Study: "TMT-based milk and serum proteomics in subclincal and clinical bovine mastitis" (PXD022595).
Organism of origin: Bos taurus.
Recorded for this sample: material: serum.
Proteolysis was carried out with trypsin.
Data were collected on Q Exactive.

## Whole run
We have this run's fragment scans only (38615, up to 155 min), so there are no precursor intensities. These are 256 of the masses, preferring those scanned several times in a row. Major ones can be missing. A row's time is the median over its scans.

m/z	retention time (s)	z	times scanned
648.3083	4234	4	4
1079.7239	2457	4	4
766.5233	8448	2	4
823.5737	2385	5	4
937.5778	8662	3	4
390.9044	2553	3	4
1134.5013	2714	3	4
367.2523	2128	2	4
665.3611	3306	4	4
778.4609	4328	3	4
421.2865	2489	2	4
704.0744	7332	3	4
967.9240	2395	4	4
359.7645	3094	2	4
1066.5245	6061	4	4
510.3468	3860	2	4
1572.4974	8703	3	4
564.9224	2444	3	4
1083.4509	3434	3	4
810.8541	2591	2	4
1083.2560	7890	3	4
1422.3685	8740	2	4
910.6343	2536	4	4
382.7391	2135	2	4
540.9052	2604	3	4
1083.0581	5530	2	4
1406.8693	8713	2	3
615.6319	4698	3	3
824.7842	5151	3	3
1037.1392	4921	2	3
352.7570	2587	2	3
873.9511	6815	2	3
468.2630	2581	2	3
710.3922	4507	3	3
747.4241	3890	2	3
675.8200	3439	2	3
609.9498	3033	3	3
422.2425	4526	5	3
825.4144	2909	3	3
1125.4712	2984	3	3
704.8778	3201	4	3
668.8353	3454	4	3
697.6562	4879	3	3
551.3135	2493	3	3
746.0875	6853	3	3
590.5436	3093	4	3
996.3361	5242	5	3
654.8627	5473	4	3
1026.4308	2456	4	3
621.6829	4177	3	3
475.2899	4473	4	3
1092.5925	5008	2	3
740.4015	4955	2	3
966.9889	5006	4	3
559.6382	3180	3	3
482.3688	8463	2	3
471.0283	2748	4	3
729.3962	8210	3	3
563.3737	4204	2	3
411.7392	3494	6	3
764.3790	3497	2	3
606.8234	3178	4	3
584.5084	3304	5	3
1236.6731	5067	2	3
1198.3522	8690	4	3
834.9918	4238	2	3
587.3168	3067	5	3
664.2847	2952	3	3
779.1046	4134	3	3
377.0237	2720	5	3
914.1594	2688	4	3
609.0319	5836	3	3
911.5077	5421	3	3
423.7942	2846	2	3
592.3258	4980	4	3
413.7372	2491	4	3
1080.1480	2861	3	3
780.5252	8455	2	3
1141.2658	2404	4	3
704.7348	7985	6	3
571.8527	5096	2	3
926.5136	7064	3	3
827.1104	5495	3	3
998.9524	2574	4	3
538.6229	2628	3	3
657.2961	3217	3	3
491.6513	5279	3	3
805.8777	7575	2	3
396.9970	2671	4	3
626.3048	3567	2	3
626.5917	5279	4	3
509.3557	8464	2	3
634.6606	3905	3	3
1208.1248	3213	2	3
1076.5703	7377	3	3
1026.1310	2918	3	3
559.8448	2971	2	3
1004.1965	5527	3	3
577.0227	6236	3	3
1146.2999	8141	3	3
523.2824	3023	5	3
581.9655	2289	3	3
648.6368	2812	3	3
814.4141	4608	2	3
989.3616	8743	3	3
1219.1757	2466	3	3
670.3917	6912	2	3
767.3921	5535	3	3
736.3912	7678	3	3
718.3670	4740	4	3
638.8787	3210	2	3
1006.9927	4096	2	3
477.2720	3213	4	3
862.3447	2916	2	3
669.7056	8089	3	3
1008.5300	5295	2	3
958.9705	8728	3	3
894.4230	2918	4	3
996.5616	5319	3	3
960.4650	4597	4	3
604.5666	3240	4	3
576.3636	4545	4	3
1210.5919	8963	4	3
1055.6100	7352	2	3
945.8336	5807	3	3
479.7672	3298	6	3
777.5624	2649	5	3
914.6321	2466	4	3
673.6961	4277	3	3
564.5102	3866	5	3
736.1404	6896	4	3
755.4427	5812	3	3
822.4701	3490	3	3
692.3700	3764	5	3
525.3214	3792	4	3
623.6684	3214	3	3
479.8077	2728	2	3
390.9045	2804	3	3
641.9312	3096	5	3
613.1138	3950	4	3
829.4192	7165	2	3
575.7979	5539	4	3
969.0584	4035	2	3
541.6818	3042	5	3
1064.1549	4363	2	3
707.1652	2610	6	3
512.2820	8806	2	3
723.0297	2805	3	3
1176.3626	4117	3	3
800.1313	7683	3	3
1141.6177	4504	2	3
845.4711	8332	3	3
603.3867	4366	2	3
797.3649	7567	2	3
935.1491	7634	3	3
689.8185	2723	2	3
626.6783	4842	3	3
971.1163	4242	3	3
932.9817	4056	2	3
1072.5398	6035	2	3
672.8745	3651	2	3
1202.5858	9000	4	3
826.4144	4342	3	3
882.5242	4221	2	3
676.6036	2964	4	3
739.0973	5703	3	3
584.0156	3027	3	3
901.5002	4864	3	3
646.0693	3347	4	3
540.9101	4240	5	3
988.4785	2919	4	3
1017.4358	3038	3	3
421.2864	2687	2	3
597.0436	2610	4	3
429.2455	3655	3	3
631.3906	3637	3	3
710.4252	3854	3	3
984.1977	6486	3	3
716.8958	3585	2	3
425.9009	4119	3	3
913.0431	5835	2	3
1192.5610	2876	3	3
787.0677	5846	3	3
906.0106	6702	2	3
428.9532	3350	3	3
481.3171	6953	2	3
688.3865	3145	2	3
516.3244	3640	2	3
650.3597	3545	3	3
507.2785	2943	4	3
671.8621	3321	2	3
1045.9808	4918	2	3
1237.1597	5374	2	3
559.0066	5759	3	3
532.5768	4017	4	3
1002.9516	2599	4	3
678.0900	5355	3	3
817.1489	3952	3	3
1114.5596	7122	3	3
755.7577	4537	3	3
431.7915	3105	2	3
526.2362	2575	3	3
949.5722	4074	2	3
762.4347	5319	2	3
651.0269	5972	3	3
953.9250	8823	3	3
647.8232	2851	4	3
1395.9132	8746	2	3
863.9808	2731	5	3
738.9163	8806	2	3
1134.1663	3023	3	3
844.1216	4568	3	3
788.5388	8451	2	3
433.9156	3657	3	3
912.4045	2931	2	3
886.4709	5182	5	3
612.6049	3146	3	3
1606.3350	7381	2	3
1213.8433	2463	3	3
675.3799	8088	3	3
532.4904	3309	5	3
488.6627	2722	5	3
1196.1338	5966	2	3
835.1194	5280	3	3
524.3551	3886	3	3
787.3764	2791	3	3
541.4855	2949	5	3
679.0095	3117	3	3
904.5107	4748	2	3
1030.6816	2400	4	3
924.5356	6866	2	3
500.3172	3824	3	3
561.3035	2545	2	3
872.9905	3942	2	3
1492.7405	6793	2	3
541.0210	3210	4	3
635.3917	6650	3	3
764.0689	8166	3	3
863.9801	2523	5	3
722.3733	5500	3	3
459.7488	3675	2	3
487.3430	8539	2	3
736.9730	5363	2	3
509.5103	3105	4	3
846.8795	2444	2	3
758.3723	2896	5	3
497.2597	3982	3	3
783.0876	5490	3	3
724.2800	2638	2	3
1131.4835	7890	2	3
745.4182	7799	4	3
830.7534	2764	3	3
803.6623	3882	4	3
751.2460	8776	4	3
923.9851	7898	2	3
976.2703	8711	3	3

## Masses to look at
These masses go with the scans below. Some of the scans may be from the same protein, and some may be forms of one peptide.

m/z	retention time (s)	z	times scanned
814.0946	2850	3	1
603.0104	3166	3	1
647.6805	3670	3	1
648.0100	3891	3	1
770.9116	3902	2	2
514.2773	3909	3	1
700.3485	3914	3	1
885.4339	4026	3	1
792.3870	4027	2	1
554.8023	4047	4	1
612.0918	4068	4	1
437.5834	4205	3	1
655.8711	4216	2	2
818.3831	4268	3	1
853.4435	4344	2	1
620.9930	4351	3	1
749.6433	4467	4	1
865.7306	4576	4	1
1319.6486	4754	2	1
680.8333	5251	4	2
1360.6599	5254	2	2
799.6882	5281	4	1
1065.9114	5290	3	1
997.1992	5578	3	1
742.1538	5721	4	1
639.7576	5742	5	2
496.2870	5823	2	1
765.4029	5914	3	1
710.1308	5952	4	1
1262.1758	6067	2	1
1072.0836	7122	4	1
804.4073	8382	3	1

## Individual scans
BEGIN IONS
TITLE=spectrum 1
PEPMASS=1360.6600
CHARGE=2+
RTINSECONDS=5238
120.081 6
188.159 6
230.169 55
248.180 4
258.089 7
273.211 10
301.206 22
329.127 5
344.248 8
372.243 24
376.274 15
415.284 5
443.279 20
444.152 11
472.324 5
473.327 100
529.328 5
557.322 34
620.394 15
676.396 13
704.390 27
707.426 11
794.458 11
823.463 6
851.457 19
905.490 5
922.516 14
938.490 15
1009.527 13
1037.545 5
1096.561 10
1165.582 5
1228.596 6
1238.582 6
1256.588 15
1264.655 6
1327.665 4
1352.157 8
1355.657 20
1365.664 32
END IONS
Call: [+229.1629]-AAANFFSASC[+57.0215]VPC[+57.0215]ADQSSFPK[+229.1629], probability 99%
From: Serotransferrin (TF, Q29443)
Ion assignments: y(1) 376.274, y(2) 473.327, y(3) 620.394, y(4) 707.426, y(5) 794.458, y(6) 922.516, y(7) 1037.545, y(10) 1365.664, b(1) 301.206, b(2) 372.243, b(3) 443.279, b(4) 557.322, b(5) 704.390, b(6) 851.457, b(7) 938.490, b(8) 1009.527, b(9) 1096.561, b(10) 1256.588, b(11) 1355.657, y(6)-NH3 905.490, b(10)-H2O 1238.582, a(1) 273.211, a(2) 344.248, a(3) 415.284, a(4) 529.328, a(5) 676.396, a(6) 823.463, a(10) 1228.596, a(11) 1327.665, precursor-NH3^2 1352.157, internal PC[+57.0215] 258.089, internal PC[+57.0215]A 329.127, internal PC[+57.0215]AD 444.152, imm(F) 120.081, intact tag 230.169

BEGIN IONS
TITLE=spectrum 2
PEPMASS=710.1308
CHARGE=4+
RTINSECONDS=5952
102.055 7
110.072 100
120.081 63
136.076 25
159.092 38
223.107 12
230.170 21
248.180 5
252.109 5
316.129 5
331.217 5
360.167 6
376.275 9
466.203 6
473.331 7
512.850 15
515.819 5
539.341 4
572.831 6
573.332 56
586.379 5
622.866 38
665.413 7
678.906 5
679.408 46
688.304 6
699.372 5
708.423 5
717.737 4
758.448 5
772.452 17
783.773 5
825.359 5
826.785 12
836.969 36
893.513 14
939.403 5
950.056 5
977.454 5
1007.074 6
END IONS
Call: [+229.1629]-TVGGK[+229.1629]EDVIWELLNHAQEHFG, probability 99%
From: Serotransferrin (TF, Q29443)
Ion assignments: y(2) 223.107, y(3) 360.167, y(6) 688.304, y(7) 825.359, y(8) 939.403, b(1) 331.217, b(6)^2 515.819, b(7)^2 573.332, b(8)^2 622.866, b(9)^2 679.408, b(10)^2 772.452, b(11)^2 836.969, b(12)^2 893.513, b(13)^2 950.056, b(14)^2 1007.074, b(17)^3 783.773, b(18)^3 826.785, internal NH 252.109, internal WE 316.129, internal HAQE 466.203, imm(E) 102.055, imm(H) 110.072, imm(F) 120.081, imm(W) 159.092, intact tag 230.170

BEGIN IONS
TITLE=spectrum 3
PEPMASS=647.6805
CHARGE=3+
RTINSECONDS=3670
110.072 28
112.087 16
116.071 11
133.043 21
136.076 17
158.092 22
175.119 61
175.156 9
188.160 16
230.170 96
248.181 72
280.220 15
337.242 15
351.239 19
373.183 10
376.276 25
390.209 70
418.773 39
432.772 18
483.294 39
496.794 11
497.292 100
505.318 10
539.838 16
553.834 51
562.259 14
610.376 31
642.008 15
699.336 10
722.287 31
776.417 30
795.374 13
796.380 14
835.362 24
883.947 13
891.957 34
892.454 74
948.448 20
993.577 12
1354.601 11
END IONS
Call: [+229.1629]-K[+229.1629]NYELLC[+57.0215]GDNTR, probability 99%
From: Serotransferrin (TF, Q29443)
Ion assignments: y(1) 175.119, y(3) 390.209, y(5) 562.259, y(6) 722.287, y(8) 948.448, y(11) 1354.601, b(2)^2 351.239, b(3)^2 432.772, b(4) 993.577, b(4)^2 497.292, b(5)^2 553.834, b(6)^2 610.376, b(9)^2 776.417, y(1)-NH3 158.092, y(3)-NH3 373.183, precursor-NH3^3 642.008, imm(R-NH3) 112.087, imm(C(cam)) 133.043, imm(Y) 136.076, intact tag 230.170

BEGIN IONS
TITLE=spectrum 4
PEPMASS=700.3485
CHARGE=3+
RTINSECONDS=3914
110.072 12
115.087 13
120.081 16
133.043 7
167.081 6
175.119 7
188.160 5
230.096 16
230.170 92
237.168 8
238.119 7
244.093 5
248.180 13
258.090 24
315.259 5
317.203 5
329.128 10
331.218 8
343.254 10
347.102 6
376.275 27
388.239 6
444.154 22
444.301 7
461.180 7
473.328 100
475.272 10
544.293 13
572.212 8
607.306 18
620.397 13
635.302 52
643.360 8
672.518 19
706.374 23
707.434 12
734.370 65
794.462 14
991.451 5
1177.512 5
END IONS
Relative to scan 1, this peptide measures about 621.28 Da lighter. Shared peaks include that scan's y(1), y(2), y(3), y(4) and y(5). Moved by the same mass: that scan's b(7) to 317.203 (b(1) here), b(8) to 388.239 (b(2) here), b(9) to 475.272 (b(3) here), b(10) to 635.302 (b(4) here), b(11) to 734.370 (b(5) here).
Call: [+229.1629]-SASC[+57.0215]VPC[+57.0215]ADQSSFPK[+229.1629], probability 99%
From: Serotransferrin (TF, Q29443)
Ion assignments: y(1) 376.275, y(2) 473.328, y(2)^2 237.168, y(3) 620.397, y(4) 707.434, y(5) 794.462, b(1) 317.203, b(2) 388.239, b(3) 475.272, b(4) 635.302, b(5) 734.370, b(7) 991.451, b(9) 1177.512, a(4) 607.306, a(5) 706.374, internal PC[+57.0215]-CO 230.096, internal DQ 244.093, internal PC[+57.0215] 258.090, internal PC[+57.0215]A 329.128, internal C[+57.0215]AD 347.102, internal PC[+57.0215]AD 444.154, internal PC[+57.0215]ADQ 572.212, imm(F) 120.081, imm(C(cam)) 133.043, intact tag 230.170

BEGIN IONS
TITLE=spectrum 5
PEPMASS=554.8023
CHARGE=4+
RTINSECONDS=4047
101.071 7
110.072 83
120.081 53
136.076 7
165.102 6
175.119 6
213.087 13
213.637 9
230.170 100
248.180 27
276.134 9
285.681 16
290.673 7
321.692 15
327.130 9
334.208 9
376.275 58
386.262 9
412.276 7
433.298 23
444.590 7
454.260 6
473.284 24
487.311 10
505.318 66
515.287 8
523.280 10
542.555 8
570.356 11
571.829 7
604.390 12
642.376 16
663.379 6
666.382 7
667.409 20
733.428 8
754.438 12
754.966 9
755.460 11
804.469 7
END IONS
Call: DK[+229.1629]PDNFQLFQSPHGK[+229.1629], probability 99%
From: Serotransferrin (TF, Q29443)
Ion assignments: y(1) 376.275, y(2) 433.298, y(4) 667.409, y(4)^2 334.208, y(5) 754.438, y(7)^2 515.287, y(8)^2 571.829, internal PD 213.087, internal FQ 276.134, internal PDN 327.130, imm(Q) 101.071, imm(H) 110.072, imm(F) 120.081, intact tag 230.170

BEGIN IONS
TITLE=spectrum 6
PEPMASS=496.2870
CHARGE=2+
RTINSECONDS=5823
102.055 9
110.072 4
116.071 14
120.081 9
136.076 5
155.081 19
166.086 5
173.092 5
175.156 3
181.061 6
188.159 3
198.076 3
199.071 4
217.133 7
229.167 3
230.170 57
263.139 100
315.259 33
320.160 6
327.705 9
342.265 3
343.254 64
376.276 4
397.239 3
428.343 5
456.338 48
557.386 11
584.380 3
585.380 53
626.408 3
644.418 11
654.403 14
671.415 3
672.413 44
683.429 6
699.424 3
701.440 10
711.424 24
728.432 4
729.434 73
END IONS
Call: [+229.1629]-ILESGPF, probability 99%
From: Serotransferrin (TF, Q29443)
Ion assignments: y(1) 166.086, y(2) 263.139, y(3) 320.160, b(1) 343.254, b(2) 456.338, b(3) 585.380, b(4) 672.413, b(5) 729.434, b(4)-H2O 654.403, b(5)-H2O 711.424, a(1) 315.259, a(2) 428.343, a(3) 557.386, a(4) 644.418, a(5) 701.440, internal GP 155.081, imm(E) 102.055, imm(F) 120.081, intact tag 230.170

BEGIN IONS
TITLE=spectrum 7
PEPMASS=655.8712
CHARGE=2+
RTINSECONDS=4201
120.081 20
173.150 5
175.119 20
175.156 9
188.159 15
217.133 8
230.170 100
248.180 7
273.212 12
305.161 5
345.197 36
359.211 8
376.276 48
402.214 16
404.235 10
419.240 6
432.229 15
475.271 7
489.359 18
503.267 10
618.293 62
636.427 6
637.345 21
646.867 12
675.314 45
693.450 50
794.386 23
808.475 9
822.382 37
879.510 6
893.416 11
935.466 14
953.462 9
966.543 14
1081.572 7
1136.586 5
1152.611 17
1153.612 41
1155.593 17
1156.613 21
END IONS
Call: [+229.1629]-DSADGFLK[+229.1629], probability 99%
From: Serotransferrin (TF, Q29443)
Ion assignments: y(1) 376.276, y(2) 489.359, y(3) 636.427, y(4) 693.450, y(5) 808.475, y(6) 879.510, y(7) 966.543, b(1) 345.197, b(2) 432.229, b(3) 503.267, b(4) 618.293, b(5) 675.314, b(6) 822.382, b(7) 935.466, a(2) 404.235, a(3) 475.271, a(6) 794.386, precursor-H2O^2 646.867, imm(F) 120.081, intact tag 230.170

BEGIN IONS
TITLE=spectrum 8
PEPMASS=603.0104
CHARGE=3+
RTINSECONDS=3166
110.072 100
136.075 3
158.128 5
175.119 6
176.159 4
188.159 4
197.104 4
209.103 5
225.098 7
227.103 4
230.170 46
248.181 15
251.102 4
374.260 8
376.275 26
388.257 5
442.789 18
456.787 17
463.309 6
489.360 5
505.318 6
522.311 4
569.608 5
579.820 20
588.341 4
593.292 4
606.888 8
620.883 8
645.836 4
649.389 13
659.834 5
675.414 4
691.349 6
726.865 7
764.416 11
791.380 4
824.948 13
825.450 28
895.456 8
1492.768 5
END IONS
Call: [+229.1629]-K[+229.1629]TSHMDC[+57.0215]IK[+229.1629], probability 99%
From: Serotransferrin (TF, Q29443)
Ion assignments: y(1) 376.275, y(2) 489.360, y(3) 649.389, y(4) 764.416, y(5) 895.456, b(3)^2 388.257, b(4)^2 456.787, b(5)^2 522.311, b(6)^2 579.820, b(7)^2 659.834, internal SH-CO 197.104, internal SH 225.098, imm(H) 110.072, intact tag 230.170

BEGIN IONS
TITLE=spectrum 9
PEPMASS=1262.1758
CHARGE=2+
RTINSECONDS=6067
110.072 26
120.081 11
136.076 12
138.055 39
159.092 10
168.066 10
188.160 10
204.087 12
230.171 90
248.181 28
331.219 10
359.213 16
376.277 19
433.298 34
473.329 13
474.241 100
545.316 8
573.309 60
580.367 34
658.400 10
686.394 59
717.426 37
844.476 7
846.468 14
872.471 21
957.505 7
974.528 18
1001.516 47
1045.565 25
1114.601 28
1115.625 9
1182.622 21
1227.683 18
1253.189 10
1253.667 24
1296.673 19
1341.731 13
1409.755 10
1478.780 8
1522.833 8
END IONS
Call: [+229.1629]-EDVIWELLNHAQEHFGK[+229.1629], probability 99%
From: Serotransferrin (TF, Q29443)
Ion assignments: y(1) 376.277, y(2) 433.298, y(3) 580.367, y(4) 717.426, y(5) 846.468, y(6) 974.528, y(7) 1045.565, y(8) 1182.622, y(9) 1296.673, y(10) 1409.755, y(11) 1522.833, b(1) 359.213, b(2) 474.241, b(3) 573.309, b(4) 686.394, b(5) 872.471, b(6) 1001.516, b(7) 1114.601, b(8) 1227.683, b(9) 1341.731, b(10) 1478.780, y(6)-NH3 957.505, a(1) 331.219, a(3) 545.316, a(4) 658.400, a(5) 844.476, precursor-NH3^2 1253.667, imm(H) 110.072, imm(F) 120.081, imm(W) 159.092, intact tag 230.171

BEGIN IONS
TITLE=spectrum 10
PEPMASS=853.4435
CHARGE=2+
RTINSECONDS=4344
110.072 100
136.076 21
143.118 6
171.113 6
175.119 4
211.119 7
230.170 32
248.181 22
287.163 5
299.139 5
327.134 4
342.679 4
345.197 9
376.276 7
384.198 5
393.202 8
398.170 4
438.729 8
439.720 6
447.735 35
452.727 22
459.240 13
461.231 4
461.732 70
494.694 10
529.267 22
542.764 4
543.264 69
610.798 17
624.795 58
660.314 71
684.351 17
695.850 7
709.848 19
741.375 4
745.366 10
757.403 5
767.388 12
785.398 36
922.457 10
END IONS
Call: [+229.1629]-DNPQTHYYAVAVV, probability 99%
From: Serotransferrin (TF, Q29443)
Ion assignments: b(1) 345.197, b(2) 459.240, b(4) 684.351, b(5) 785.398, b(6) 922.457, b(6)^2 461.732, b(7)^2 543.264, b(8)^2 624.795, b(9)^2 660.314, b(10)^2 709.848, b(11)^2 745.366, b(5)-H2O 767.388, b(6)-H2O^2 452.727, a(5) 757.403, internal AV-CO 143.118, internal AV 171.113, internal YY-CO 299.139, internal YY 327.134, internal YYA 398.170, imm(H) 110.072, imm(Y) 136.076, intact tag 230.170

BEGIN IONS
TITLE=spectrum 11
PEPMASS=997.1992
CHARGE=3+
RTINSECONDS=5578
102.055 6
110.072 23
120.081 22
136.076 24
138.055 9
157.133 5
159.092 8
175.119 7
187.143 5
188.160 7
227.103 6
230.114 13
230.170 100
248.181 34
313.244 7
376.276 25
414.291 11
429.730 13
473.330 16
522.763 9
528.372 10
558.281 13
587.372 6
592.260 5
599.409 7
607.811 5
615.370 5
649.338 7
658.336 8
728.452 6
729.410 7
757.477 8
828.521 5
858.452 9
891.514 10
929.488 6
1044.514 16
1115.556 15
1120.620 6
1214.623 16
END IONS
Call: [+229.1629]-AISNNEADAVTLDGGLVYEAGLK[+229.1629]PN, probability 99%
From: Serotransferrin (TF, Q29443)
Ion assignments: y(2) 230.114, y(3) 587.372, y(5) 757.477, y(6) 828.521, y(8) 1120.620, b(2) 414.291, b(4) 615.370, b(5) 729.410, b(6) 858.452, b(7) 929.488, b(8) 1044.514, b(9) 1115.556, b(10) 1214.623, a(3) 473.330, internal GLK[+229.1629] 528.372, internal AGLK[+229.1629] 599.409, imm(E) 102.055, imm(Y) 136.076, intact tag 230.170

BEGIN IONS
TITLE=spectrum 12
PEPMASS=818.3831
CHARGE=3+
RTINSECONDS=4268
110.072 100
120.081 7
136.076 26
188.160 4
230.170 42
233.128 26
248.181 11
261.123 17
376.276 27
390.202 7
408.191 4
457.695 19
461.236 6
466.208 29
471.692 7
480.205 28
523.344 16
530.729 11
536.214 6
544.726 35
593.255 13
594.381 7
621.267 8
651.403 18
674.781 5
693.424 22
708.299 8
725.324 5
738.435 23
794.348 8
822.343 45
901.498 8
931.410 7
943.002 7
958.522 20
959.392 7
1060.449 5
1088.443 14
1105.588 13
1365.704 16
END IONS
Call: [+229.1629]-C[+57.0215]AC[+57.0215]SNHEPYFGYSGAFK[+229.1629], probability 99%
From: Serotransferrin (TF, Q29443)
Ion assignments: y(1) 376.276, y(2) 523.344, y(3) 594.381, y(4) 651.403, y(5) 738.435, y(6) 901.498, y(7) 958.522, y(8) 1105.588, y(10) 1365.704, b(1) 390.202, b(2) 461.236, b(3) 621.267, b(4) 708.299, b(5) 822.343, b(6)^2 480.205, b(7) 1088.443, b(7)^2 544.726, b(8)^2 593.255, b(9)^2 674.781, b(6)-NH3^2 471.692, b(7)-NH3^2 536.214, a(5) 794.348, a(7) 1060.449, internal PY-CO 233.128, internal PY 261.123, internal PYF 408.191, imm(H) 110.072, imm(F) 120.081, imm(Y) 136.076, intact tag 230.170

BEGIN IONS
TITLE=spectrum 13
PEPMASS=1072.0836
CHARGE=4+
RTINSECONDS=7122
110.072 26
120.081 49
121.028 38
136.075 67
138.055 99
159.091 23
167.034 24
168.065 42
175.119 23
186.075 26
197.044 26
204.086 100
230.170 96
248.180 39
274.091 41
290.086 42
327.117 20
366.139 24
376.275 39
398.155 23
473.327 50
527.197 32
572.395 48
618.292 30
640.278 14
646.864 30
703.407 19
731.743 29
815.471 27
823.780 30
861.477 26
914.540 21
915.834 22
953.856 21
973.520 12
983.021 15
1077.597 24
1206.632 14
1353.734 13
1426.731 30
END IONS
Call: [+229.1629]-DSADGFLK[+229.1629]IPSK[+229.1629]MDFELYLGYEYVTALQNLR at M+1, probability 90%
From: Serotransferrin (TF, Q29443)
Ion assignments: y(1) 175.119, y(7) 815.471, y(8) 914.540, y(9) 1077.597, y(12) 1426.731, b(4) 618.292, b(8)^2 646.864, b(9)^2 703.407, b(14)^3 731.743, b(16)^3 823.780, b(17)^3 861.477, b(18)^3 915.834, imm(F) 120.081, imm(Y) 136.075, intact tag 230.170

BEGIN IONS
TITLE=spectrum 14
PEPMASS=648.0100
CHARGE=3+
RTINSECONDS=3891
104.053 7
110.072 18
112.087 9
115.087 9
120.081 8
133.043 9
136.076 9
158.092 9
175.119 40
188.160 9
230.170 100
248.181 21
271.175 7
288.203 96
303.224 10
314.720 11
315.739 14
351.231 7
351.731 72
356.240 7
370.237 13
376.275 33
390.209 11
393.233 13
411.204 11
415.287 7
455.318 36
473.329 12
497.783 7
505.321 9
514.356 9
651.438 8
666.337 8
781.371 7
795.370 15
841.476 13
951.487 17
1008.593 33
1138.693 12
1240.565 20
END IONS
Call: [+229.1629]-K[+229.1629]N[+0.9840]YELLC[+57.0215]GDNTR, probability 45% or another sequence or form, probability 55%
From: Serotransferrin (TF, Q29443), if the peptide is right
Ion assignments: y(1) 175.119, y(3) 390.209, y(10) 1240.565, b(2)^2 351.731, b(4)^2 497.783, y(1)-NH3 158.092, imm(R-NH3) 112.087, imm(C(cam)) 133.043, imm(Y) 136.076, intact tag 230.170

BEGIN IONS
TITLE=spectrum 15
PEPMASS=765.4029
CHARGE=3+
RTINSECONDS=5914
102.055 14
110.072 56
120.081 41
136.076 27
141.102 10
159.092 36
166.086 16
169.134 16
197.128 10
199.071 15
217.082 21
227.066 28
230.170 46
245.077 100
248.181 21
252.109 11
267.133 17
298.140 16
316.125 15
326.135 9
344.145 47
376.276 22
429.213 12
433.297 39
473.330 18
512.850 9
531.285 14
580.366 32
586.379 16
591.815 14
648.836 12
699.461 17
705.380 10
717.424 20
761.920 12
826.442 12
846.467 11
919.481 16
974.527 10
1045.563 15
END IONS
Against scan 9, the neutral mass is about 229.15 Da lighter. Recurring here: scan 9's y(1), y(2), y(3), y(4), y(5), y(6) and y(7).
Call: EDVIWELLNHAQEHFGK[+229.1629], probability 90%
From: Serotransferrin (TF, Q29443)
Ion assignments: y(1) 376.276, y(2) 433.297, y(3) 580.366, y(4) 717.424, y(5) 846.467, y(6) 974.527, y(7) 1045.563, y(8)^2 591.815, y(9)^2 648.836, y(10)^2 705.380, y(11)^2 761.920, y(12)^2 826.442, y(13)^2 919.481, b(2) 245.077, b(3) 344.145, b(2)-H2O 227.066, b(3)-H2O 326.135, a(1) 102.055, a(2) 217.082, internal NH 252.109, internal IWE 429.213, imm(H) 110.072, imm(F) 120.081, imm(W) 159.092, intact tag 230.170

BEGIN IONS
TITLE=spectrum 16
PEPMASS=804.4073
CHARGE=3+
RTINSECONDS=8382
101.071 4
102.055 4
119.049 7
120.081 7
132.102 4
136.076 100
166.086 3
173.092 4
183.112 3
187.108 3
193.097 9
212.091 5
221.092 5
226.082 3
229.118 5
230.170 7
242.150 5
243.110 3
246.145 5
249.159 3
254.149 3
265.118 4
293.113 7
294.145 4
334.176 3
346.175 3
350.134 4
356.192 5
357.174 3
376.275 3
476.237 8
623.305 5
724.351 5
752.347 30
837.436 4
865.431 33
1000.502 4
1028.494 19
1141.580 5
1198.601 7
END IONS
Call: [+229.1629]-MDFELYLGYEYVTALQNL, probability 99%
From: Serotransferrin (TF, Q29443)
Ion assignments: y(1) 132.102, y(2) 246.145, b(2) 476.237, b(3) 623.305, b(4) 752.347, b(5) 865.431, b(6) 1028.494, b(7) 1141.580, b(8) 1198.601, y(2)-NH3 229.118, y(3)-H2O 356.192, y(3)-NH3 357.174, a(4) 724.351, a(5) 837.436, a(6) 1000.502, internal TA 173.092, internal GY-CO 193.097, internal GY 221.092, internal LQ 242.150, internal QN 243.110, internal YE-CO 265.118, internal YE 293.113, internal YLG 334.176, internal GYE 350.134, imm(Q) 101.071, imm(E) 102.055, imm(F) 120.081, imm(Y) 136.076, intact tag 230.170

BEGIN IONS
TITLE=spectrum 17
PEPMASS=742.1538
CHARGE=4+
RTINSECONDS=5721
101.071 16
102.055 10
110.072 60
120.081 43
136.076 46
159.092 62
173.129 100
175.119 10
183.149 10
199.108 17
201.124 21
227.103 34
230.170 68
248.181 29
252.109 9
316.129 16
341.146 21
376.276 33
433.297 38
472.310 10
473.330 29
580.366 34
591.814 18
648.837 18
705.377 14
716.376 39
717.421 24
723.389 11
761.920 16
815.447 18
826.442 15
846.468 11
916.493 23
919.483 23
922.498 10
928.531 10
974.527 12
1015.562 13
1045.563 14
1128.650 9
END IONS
Against scan 9, this peptide measures about 442.25 Da heavier. Recurring here: that scan's y(1), y(2), y(3), y(4), y(5), y(6) and y(7). Shifted by that mass: that scan's b(2) to 916.493 (b(7) here), b(3) to 1015.562 (b(8) here), b(4) to 1128.650 (b(9) here).
Call: TVGGK[+229.1629]EDVIWELLNHAQEHFGK[+229.1629], probability 99%
From: Serotransferrin (TF, Q29443)
Ion assignments: y(1) 376.276, y(2) 433.297, y(3) 580.366, y(4) 717.421, y(5) 846.468, y(6) 974.527, y(7) 1045.563, y(8)^2 591.814, y(9)^2 648.837, y(10)^2 705.377, y(11)^2 761.920, y(12)^2 826.442, y(13)^2 919.483, y(20)^3 922.498, b(2) 201.124, b(7) 916.493, b(8) 1015.562, b(9) 1128.650, a(2) 173.129, internal NH 252.109, internal WE 316.129, internal GGK[+229.1629] 472.310, imm(Q) 101.071, imm(E) 102.055, imm(H) 110.072, imm(F) 120.081, imm(W) 159.092, intact tag 230.170

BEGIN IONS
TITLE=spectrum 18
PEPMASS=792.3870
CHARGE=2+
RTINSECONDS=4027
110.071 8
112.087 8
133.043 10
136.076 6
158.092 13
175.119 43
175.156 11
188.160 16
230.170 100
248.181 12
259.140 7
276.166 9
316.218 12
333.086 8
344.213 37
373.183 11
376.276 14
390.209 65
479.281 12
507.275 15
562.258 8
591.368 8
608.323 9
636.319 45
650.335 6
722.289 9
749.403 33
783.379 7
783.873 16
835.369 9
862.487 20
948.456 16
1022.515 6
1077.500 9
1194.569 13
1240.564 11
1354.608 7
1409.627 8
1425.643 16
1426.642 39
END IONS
Compared with scan 3, the neutral mass is about 357.26 Da lighter. The peaks in common include scan 3's y(1), y(3), y(5), y(6) and y(8). Moved by the same mass: that scan's b(4) to 636.319 (b(3) here).
Call: [+229.1629]-NYELLC[+57.0215]GDNTR, probability 99%
From: Serotransferrin (TF, Q29443)
Ion assignments: y(1) 175.119, y(2) 276.166, y(3) 390.209, y(5) 562.258, y(6) 722.289, y(7) 835.369, y(8) 948.456, y(9) 1077.500, y(10) 1240.564, b(1) 344.213, b(2) 507.275, b(3) 636.319, b(4) 749.403, b(5) 862.487, b(6) 1022.515, b(8) 1194.569, y(1)-NH3 158.092, y(2)-NH3 259.140, y(3)-NH3 373.183, a(1) 316.218, a(2) 479.281, a(3) 608.323, precursor-H2O^2 783.379, precursor-NH3^2 783.873, internal C[+57.0215]GD 333.086, imm(R-NH3) 112.087, imm(C(cam)) 133.043, imm(Y) 136.076, intact tag 230.170

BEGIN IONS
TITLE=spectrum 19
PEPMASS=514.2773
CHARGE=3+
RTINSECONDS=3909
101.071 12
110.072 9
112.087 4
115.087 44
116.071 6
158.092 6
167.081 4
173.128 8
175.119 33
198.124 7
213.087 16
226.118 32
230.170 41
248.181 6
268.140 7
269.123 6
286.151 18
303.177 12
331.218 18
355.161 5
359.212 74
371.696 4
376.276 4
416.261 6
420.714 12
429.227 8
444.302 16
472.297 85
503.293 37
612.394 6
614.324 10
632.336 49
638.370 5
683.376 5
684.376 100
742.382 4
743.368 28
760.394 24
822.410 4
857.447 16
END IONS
Call: [+229.1629]-ELPDPQESIQR, probability 99%
From: Serotransferrin (TF, Q29443)
Ion assignments: y(1) 175.119, y(2) 303.177, y(3) 416.261, y(4) 503.293, y(5) 632.336, y(6) 760.394, y(7) 857.447, y(7)^2 429.227, b(1) 359.212, b(2) 472.297, b(4) 684.376, y(1)-NH3 158.092, y(2)-NH3 286.151, y(5)-H2O 614.324, y(6)-H2O 742.382, y(6)-NH3 743.368, y(6)-H2O^2 371.696, y(7)-NH3^2 420.714, a(1) 331.218, a(2) 444.302, internal PQ-CO 198.124, internal PD 213.087, internal PQ 226.118, internal PQE 355.161, imm(Q) 101.071, imm(R-NH3) 112.087, intact tag 230.170

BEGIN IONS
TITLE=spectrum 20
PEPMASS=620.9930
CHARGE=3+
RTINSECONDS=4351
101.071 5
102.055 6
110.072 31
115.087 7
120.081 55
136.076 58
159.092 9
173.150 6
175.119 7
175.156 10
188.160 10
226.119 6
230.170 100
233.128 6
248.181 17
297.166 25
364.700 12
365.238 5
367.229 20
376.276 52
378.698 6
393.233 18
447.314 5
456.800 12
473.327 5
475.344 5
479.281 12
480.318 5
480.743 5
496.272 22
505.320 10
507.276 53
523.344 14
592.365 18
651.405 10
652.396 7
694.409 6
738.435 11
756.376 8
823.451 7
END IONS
Against scan 12, this peptide measures about 592.17 Da lighter. Shared peaks include scan 12's y(1), y(2), y(4) and y(5). Shifted by that mass, divided by the ion's charge: that scan's b(7) to 496.272 (b(2) here), b(8)^2 to 297.166 (b(3)^2 here), b(9)^2 to 378.698 (b(4)^2 here).
Call: [+229.1629]-HEPYFGYSGAFK[+229.1629], probability 99%
From: Serotransferrin (TF, Q29443)
Ion assignments: y(1) 376.276, y(2) 523.344, y(4) 651.405, y(5) 738.435, b(1) 367.229, b(2) 496.272, b(3)^2 297.166, b(4)^2 378.698, b(6)^2 480.743, imm(E) 102.055, imm(H) 110.072, imm(F) 120.081, imm(Y) 136.076, intact tag 230.170

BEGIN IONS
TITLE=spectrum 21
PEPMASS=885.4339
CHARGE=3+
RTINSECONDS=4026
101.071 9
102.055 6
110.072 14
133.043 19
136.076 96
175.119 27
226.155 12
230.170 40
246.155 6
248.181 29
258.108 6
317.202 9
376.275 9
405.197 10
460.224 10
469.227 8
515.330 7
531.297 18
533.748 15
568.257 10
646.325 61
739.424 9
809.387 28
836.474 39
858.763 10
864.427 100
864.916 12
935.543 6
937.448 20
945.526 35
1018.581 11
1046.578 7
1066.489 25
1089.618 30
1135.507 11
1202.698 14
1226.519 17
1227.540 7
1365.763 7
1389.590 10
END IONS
Call: [+229.1629]-SVDNYQEC[+57.0215]YLAM[+15.9949]VPSHAVVAR, probability 80% or [+229.1629]-SVDNYEQC[+57.0215]YLAM[+15.9949]VPSHAVVAR, probability 10%
The peaks leave doubt about the order of one residue pair.
From: a variant or close relative of Serotransferrin (TF, Q29443), if the peptide is right
Ion assignments (best match): y(1) 175.119, y(2) 246.155, y(5) 515.330, y(7) 739.424, y(8) 836.474, y(9) 935.543, b(1) 317.202, b(3) 531.297, y(10)-CH4SO 1018.581, y(11)-CH4SO 1089.618, y(12)-CH4SO 1202.698, y(13)-CH4SO 1365.763, imm(Q) 101.071, imm(E) 102.055, imm(H) 110.072, imm(C(cam)) 133.043, imm(Y) 136.076, intact tag 230.170

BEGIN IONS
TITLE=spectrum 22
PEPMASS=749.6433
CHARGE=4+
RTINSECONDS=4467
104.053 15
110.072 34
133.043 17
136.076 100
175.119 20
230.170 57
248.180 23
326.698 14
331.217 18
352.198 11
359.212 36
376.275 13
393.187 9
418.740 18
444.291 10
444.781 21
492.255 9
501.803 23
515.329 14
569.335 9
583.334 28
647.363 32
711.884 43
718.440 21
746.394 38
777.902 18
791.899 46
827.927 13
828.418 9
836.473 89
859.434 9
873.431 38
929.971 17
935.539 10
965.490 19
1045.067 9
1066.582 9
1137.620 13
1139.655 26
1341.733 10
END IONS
Call: [+229.1629]-K[+229.1629]SVDNYQEC[+57.0215]YLAMVPSHAVVAR, probability 99%
From: a variant or close relative of Serotransferrin (TF, Q29443)
Ion assignments: y(1) 175.119, y(4) 444.291, y(5) 515.329, y(6)^2 326.698, y(8) 836.473, y(8)^2 418.740, y(9) 935.539, y(10) 1066.582, y(11) 1137.620, b(4)^2 444.781, b(5)^2 501.803, b(6)^2 583.334, b(7)^2 647.363, b(8)^2 711.884, b(9)^2 791.899, b(10)^2 873.431, b(11)^2 929.971, b(12)^2 965.490, internal PSHA 393.187, internal PSHAV 492.255, imm(M) 104.053, imm(H) 110.072, imm(C(cam)) 133.043, imm(Y) 136.076, intact tag 230.170

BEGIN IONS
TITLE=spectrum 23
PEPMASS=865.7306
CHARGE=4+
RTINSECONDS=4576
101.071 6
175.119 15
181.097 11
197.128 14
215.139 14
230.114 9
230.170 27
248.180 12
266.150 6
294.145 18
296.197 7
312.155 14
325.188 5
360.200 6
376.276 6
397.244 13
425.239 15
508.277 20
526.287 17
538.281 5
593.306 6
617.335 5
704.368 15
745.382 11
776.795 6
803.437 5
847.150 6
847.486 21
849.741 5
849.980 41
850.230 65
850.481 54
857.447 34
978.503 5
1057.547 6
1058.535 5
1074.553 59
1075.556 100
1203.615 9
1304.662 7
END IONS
Call: [+229.1629]-SAGWNIPMAK[+229.1629]LYK[+229.1629]ELPDPQESIQR at M+1, probability 50% or another sequence or form, probability 50%
From: Serotransferrin (TF, Q29443), if the peptide is right
Ion assignments: y(1) 175.119, y(7) 857.447, b(5) 745.382, imm(Q) 101.071, intact tag 230.170

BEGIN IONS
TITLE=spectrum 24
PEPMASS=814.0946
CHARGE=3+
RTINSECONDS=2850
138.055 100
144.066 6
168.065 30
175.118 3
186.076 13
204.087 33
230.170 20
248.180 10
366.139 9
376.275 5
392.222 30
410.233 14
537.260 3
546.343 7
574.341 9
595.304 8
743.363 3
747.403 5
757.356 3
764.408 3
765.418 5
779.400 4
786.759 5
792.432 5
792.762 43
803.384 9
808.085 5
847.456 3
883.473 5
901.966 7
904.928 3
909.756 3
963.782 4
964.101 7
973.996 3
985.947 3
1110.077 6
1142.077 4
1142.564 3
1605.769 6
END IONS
Call: ESK[+229.1629]PPDSSK[+229.1629]DEC[+57.0215]M[+15.9949]VK[+229.1629], probability 65% or another sequence or form, probability 35%
From: Serotransferrin (TF, Q29443), if the peptide is right
Ion assignments: y(1) 376.275, y(9)^2 779.400, b(3) 574.341, b(6) 883.473, b(10)^2 765.418, y(5)-CH4SO 847.456, y(9)-CH4SO^2 747.403, a(3) 546.343, precursor-CH4SO^3 792.762, precursor-H2O^3 808.085, intact tag 230.170

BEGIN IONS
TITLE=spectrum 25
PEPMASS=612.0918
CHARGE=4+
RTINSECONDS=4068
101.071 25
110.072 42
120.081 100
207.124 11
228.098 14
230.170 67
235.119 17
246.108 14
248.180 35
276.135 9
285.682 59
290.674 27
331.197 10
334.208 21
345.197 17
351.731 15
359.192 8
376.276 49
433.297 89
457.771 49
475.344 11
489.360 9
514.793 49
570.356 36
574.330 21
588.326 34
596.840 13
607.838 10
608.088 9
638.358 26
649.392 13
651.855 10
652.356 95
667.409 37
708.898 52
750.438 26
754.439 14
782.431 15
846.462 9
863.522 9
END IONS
Relative to scan 5, this peptide measures about 229.16 Da heavier. Shared peaks include scan 5's y(1), y(2), y(4), y(4)^2 and y(5).
Call: [+229.1629]-DK[+229.1629]PDNFQLFQSPHGK[+229.1629], probability 99%
From: Serotransferrin (TF, Q29443)
Ion assignments: y(1) 376.276, y(2) 433.297, y(3) 570.356, y(3)^2 285.682, y(4) 667.409, y(4)^2 334.208, y(5) 754.439, b(1) 345.197, b(2)^2 351.731, b(4)^2 457.771, b(5)^2 514.793, b(6)^2 588.326, b(7)^2 652.356, b(8)^2 708.898, b(9)^2 782.431, b(10)^2 846.462, precursor-NH3^4 607.838, internal PH-CO 207.124, internal PH 235.119, internal FQ 276.135, imm(Q) 101.071, imm(H) 110.072, imm(F) 120.081, intact tag 230.170, precursor-NH3^4 M+1 608.088

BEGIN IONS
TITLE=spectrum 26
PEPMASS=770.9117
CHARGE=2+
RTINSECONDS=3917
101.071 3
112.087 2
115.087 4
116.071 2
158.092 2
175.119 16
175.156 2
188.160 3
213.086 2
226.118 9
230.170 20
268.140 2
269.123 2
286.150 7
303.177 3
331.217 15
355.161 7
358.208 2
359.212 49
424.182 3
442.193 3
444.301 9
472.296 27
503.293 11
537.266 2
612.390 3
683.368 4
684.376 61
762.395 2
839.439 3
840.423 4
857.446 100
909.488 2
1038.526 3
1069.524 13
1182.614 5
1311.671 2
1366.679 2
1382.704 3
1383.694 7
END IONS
Same neutral mass as scan 19, at another charge and at about the same time. The peaks in common include that scan's b(1), b(2), b(4), y(1), y(2), y(4) and y(7).
Call: [+229.1629]-ELPDPQESIQR, probability 99%
From: Serotransferrin (TF, Q29443)
Ion assignments: y(1) 175.119, y(2) 303.177, y(4) 503.293, y(7) 857.446, y(9) 1069.524, y(10) 1182.614, b(1) 359.212, b(2) 472.296, b(4) 684.376, b(6) 909.488, b(7) 1038.526, y(1)-NH3 158.092, y(2)-NH3 286.150, y(7)-H2O 839.439, y(7)-NH3 840.423, a(1) 331.217, a(2) 444.301, precursor-NH3^2 762.395, internal PD 213.086, internal PQ 226.118, internal PQE 355.161, internal PQES 442.193, imm(Q) 101.071, imm(R-NH3) 112.087, intact tag 230.170

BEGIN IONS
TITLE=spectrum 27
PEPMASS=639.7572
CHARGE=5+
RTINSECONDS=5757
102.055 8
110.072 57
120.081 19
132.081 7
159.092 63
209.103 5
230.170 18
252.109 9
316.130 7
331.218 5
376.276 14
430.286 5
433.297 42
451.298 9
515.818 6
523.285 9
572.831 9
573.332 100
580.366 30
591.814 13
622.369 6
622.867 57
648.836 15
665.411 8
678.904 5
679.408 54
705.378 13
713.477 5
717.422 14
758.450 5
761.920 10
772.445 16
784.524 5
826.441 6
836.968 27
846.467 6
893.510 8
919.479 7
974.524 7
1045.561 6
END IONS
Relative to scan 17, the neutral mass is about 229.16 Da heavier. Shared peaks include scan 17's y(6), y(7), y(8)^2, y(9)^2, y(10)^2, y(11)^2, y(12)^2 and y(13)^2. Shifted by that mass: that scan's b(2) to 430.286.
Call: [+229.1629]-TVGGK[+229.1629]EDVIWELLNHAQEHFGK[+229.1629], probability 99%
From: Serotransferrin (TF, Q29443)
Ion assignments: y(1) 376.276, y(2) 433.297, y(3) 580.366, y(4) 717.422, y(5) 846.467, y(6) 974.524, y(7) 1045.561, y(7)^2 523.285, y(8)^2 591.814, y(9)^2 648.836, y(10)^2 705.378, y(11)^2 761.920, y(12)^2 826.441, y(13)^2 919.479, b(1) 331.218, b(2) 430.286, b(5)^2 451.298, b(6)^2 515.818, b(7)^2 573.332, b(8)^2 622.867, b(9)^2 679.408, b(10)^2 772.445, b(11)^2 836.968, b(12)^2 893.510, internal HA 209.103, internal NH 252.109, internal WE 316.130, imm(E) 102.055, imm(H) 110.072, imm(F) 120.081, imm(W) 159.092, intact tag 230.170

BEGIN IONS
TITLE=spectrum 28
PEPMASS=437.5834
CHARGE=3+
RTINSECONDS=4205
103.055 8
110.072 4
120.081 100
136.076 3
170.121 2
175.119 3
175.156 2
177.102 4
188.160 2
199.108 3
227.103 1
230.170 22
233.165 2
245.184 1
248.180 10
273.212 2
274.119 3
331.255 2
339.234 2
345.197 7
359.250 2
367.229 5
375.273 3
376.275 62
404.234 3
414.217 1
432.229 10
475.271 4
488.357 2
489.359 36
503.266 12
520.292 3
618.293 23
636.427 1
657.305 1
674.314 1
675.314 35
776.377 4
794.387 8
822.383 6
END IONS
Same neutral mass as scan 7, in a different charge state and at about the same time. The peaks in common include that scan's b(2), b(3), b(4), b(5), b(6), y(1), y(2) and y(3).
Call: [+229.1629]-DSADGFLK[+229.1629], probability 99%
From: Serotransferrin (TF, Q29443)
Ion assignments: y(1) 376.275, y(2) 489.359, y(2)^2 245.184, y(3) 636.427, b(1) 345.197, b(2) 432.229, b(3) 503.266, b(4) 618.293, b(5) 675.314, b(6) 822.383, y(1)-NH3 359.250, b(2)-H2O 414.217, b(5)-H2O 657.305, a(2) 404.234, a(3) 475.271, a(6) 794.387, imm(F) 120.081, intact tag 230.170

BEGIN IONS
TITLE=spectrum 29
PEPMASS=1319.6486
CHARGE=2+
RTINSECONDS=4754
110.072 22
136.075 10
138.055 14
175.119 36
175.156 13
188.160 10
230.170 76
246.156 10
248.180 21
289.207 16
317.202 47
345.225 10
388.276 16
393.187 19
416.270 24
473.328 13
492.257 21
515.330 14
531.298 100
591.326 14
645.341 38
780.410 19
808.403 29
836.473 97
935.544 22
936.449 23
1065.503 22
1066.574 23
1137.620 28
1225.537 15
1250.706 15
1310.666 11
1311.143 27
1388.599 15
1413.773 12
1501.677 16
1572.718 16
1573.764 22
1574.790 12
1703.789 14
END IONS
Relative to scan 22, this peptide measures about 357.26 Da lighter. The peaks in common include scan 22's y(1), y(5), y(8), y(9), y(10) and y(11).
Call: [+229.1629]-SVDNYQEC[+57.0215]YLAMVPSHAVVAR, probability 99%
From: a variant or close relative of Serotransferrin (TF, Q29443)
Ion assignments: y(1) 175.119, y(2) 246.156, y(3) 345.225, y(5) 515.330, y(8) 836.473, y(9) 935.544, y(10) 1066.574, y(11) 1137.620, y(12) 1250.706, y(13) 1413.773, b(1) 317.202, b(2) 416.270, b(3) 531.298, b(4) 645.341, b(5) 808.403, b(7) 1065.503, b(8) 1225.537, b(9) 1388.599, b(10) 1501.677, b(11) 1572.718, a(1) 289.207, a(2) 388.276, a(5) 780.410, precursor-NH3^2 1311.143, internal PSHA 393.187, internal PSHAV 492.257, internal PSHAVV 591.326, imm(H) 110.072, imm(Y) 136.075, intact tag 230.170

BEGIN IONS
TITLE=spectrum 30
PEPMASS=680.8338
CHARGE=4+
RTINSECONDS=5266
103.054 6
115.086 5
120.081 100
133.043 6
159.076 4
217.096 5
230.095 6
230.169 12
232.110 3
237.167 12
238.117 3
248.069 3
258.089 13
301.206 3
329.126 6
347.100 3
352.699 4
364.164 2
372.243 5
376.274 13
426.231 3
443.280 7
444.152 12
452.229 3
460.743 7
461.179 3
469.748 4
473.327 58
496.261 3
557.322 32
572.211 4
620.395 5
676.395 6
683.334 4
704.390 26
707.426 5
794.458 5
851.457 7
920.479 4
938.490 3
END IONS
Same neutral mass as scan 1, at another charge and at about the same time. The peaks in common include that scan's b(5), b(6), b(7), y(1), y(2), y(3), y(4) and y(5).
Call: [+229.1629]-AAANFFSASC[+57.0215]VPC[+57.0215]ADQSSFPK[+229.1629], probability 99%
From: Serotransferrin (TF, Q29443)
Ion assignments: y(1) 376.274, y(2) 473.327, y(2)^2 237.167, y(3) 620.395, y(4) 707.426, y(5) 794.458, y(10)^2 683.334, b(1) 301.206, b(2) 372.243, b(3) 443.280, b(4) 557.322, b(5) 704.390, b(6) 851.457, b(7) 938.490, b(7)-H2O 920.479, a(5) 676.395, internal SA 159.076, internal PC[+57.0215]-CO 230.095, internal SC[+57.0215] 248.069, internal PC[+57.0215] 258.089, internal PC[+57.0215]A 329.126, internal C[+57.0215]AD 347.100, internal PC[+57.0215]AD 444.152, internal PC[+57.0215]ADQ 572.211, imm(F) 120.081, imm(C(cam)) 133.043, intact tag 230.169

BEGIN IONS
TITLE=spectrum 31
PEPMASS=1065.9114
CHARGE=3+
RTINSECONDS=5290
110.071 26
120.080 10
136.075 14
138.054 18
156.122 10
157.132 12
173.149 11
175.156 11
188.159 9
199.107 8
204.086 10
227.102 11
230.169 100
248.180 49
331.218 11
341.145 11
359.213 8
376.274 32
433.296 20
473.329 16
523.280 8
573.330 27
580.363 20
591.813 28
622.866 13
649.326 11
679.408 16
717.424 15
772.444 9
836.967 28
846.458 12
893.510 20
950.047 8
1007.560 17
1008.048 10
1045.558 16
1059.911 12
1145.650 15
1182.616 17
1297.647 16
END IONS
Relative to scan 27, the neutral mass is about 0.96 Da heavier. Recurring here: that scan's y(1), y(2), y(3), y(4), y(5), y(7), y(7)^2 and y(8)^2. Moved by the same mass, divided by the ion's charge: scan 27's y(9)^2 to 649.326.
Call: [+229.1629]-TVGGK[+229.1629]EDVIWELLN[+0.9840]HAQEHFGK[+229.1629], probability 99%
From: Serotransferrin (TF, Q29443)
Ion assignments: y(1) 376.274, y(2) 433.296, y(3) 580.363, y(4) 717.424, y(4)^2 359.213, y(5) 846.458, y(7) 1045.558, y(7)^2 523.280, y(8) 1182.616, y(8)^2 591.813, y(9) 1297.647, y(9)^2 649.326, b(1) 331.218, b(7) 1145.650, b(7)^2 573.330, b(8)^2 622.866, b(9)^2 679.408, b(10)^2 772.444, b(11)^2 836.967, b(12)^2 893.510, b(13)^2 950.047, b(14)^2 1007.560, precursor-H2O^3 1059.911, imm(H) 110.071, imm(F) 120.080, intact tag 230.169

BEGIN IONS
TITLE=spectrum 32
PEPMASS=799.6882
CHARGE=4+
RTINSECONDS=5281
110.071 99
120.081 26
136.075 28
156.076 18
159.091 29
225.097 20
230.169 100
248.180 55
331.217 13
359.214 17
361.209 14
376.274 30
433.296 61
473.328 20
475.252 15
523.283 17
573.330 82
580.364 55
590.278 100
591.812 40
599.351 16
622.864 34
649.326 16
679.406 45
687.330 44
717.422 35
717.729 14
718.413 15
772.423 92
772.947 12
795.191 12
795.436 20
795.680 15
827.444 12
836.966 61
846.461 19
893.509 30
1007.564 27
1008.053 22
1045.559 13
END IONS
Same neutral mass as scan 31, at another charge and at about the same time. Shared peaks include scan 31's y(3), y(4), y(4)^2, y(5), y(7), y(7)^2, y(8)^2 and y(9)^2.
Call: [+229.1629]-TVGGK[+229.1629]EDVIWELLN[+0.9840]HAQEHFGK[+229.1629], probability 98%
From: Serotransferrin (TF, Q29443)
Ion assignments: y(1) 376.274, y(2) 433.296, y(3) 580.364, y(4) 717.422, y(4)^2 359.214, y(5) 846.461, y(7) 1045.559, y(7)^2 523.283, y(8)^2 591.812, y(9)^2 649.326, b(1) 331.217, b(7)^2 573.330, b(8)^2 622.864, b(9)^2 679.406, b(11)^2 836.966, b(12)^2 893.509, b(14)^2 1007.564, b(15)^3 717.729, precursor-H2O^4 795.191, precursor-NH3^4 795.436, imm(H) 110.071, imm(F) 120.081, imm(W) 159.091, intact tag 230.169, precursor-NH3^4 M+1 795.680

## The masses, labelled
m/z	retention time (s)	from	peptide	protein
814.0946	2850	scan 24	ESK[+229.1629]PPDSSK[+229.1629]DEC[+57.0215]M[+15.9949]VK[+229.1629] (uncertain)	TF, if the peptide is right
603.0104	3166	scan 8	[+229.1629]-K[+229.1629]TSHMDC[+57.0215]IK[+229.1629]	TF
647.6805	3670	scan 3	[+229.1629]-K[+229.1629]NYELLC[+57.0215]GDNTR	TF
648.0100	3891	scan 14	[+229.1629]-K[+229.1629]N[+0.9840]YELLC[+57.0215]GDNTR (only a guess)	TF, if the peptide is right
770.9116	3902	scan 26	[+229.1629]-ELPDPQESIQR	TF
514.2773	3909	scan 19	[+229.1629]-ELPDPQESIQR	TF
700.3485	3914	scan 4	[+229.1629]-SASC[+57.0215]VPC[+57.0215]ADQSSFPK[+229.1629]	TF
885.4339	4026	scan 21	[+229.1629]-SVDNYQEC[+57.0215]YLAM[+15.9949]VPSHAVVAR (uncertain)	a variant or close relative of TF, if the peptide is right
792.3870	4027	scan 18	[+229.1629]-NYELLC[+57.0215]GDNTR	TF
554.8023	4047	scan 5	DK[+229.1629]PDNFQLFQSPHGK[+229.1629]	TF
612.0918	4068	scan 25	[+229.1629]-DK[+229.1629]PDNFQLFQSPHGK[+229.1629]	TF
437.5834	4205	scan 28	[+229.1629]-DSADGFLK[+229.1629]	TF
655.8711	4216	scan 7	[+229.1629]-DSADGFLK[+229.1629]	TF
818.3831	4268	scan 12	[+229.1629]-C[+57.0215]AC[+57.0215]SNHEPYFGYSGAFK[+229.1629]	TF
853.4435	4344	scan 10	[+229.1629]-DNPQTHYYAVAVV	TF
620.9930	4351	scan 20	[+229.1629]-HEPYFGYSGAFK[+229.1629]	TF
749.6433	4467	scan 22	[+229.1629]-K[+229.1629]SVDNYQEC[+57.0215]YLAMVPSHAVVAR	a variant or close relative of TF
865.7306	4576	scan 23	[+229.1629]-SAGWNIPMAK[+229.1629]LYK[+229.1629]ELPDPQESIQR at M+1 (uncertain)	TF, if the peptide is right
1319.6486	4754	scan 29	[+229.1629]-SVDNYQEC[+57.0215]YLAMVPSHAVVAR	a variant or close relative of TF
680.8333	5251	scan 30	[+229.1629]-AAANFFSASC[+57.0215]VPC[+57.0215]ADQSSFPK[+229.1629]	TF
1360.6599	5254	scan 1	[+229.1629]-AAANFFSASC[+57.0215]VPC[+57.0215]ADQSSFPK[+229.1629]	TF
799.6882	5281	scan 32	[+229.1629]-TVGGK[+229.1629]EDVIWELLN[+0.9840]HAQEHFGK[+229.1629]	TF
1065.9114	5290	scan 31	[+229.1629]-TVGGK[+229.1629]EDVIWELLN[+0.9840]HAQEHFGK[+229.1629]	TF
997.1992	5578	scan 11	[+229.1629]-AISNNEADAVTLDGGLVYEAGLK[+229.1629]PN	TF
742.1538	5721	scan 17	TVGGK[+229.1629]EDVIWELLNHAQEHFGK[+229.1629]	TF
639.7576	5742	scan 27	[+229.1629]-TVGGK[+229.1629]EDVIWELLNHAQEHFGK[+229.1629]	TF
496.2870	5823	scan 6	[+229.1629]-ILESGPF	TF
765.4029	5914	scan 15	EDVIWELLNHAQEHFGK[+229.1629]	TF
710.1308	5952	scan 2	[+229.1629]-TVGGK[+229.1629]EDVIWELLNHAQEHFG	TF
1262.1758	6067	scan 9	[+229.1629]-EDVIWELLNHAQEHFGK[+229.1629]	TF
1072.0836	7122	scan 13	[+229.1629]-DSADGFLK[+229.1629]IPSK[+229.1629]MDFELYLGYEYVTALQNLR at M+1	TF
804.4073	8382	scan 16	[+229.1629]-MDFELYLGYEYVTALQNL	TF

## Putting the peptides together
- Scans 1, 2, 3, 4, 5, 6, 7, 8, 9, 10, 11, 12, 13, 15, 16, 17, 18, 19, 20, 22, 25, 26, 27, 28, 29, 30, 31 and 32: 20 peptides of Serotransferrin (TF, Q29443) or of its close relatives. Scans 14, 21, 23 and 24 may belong here too.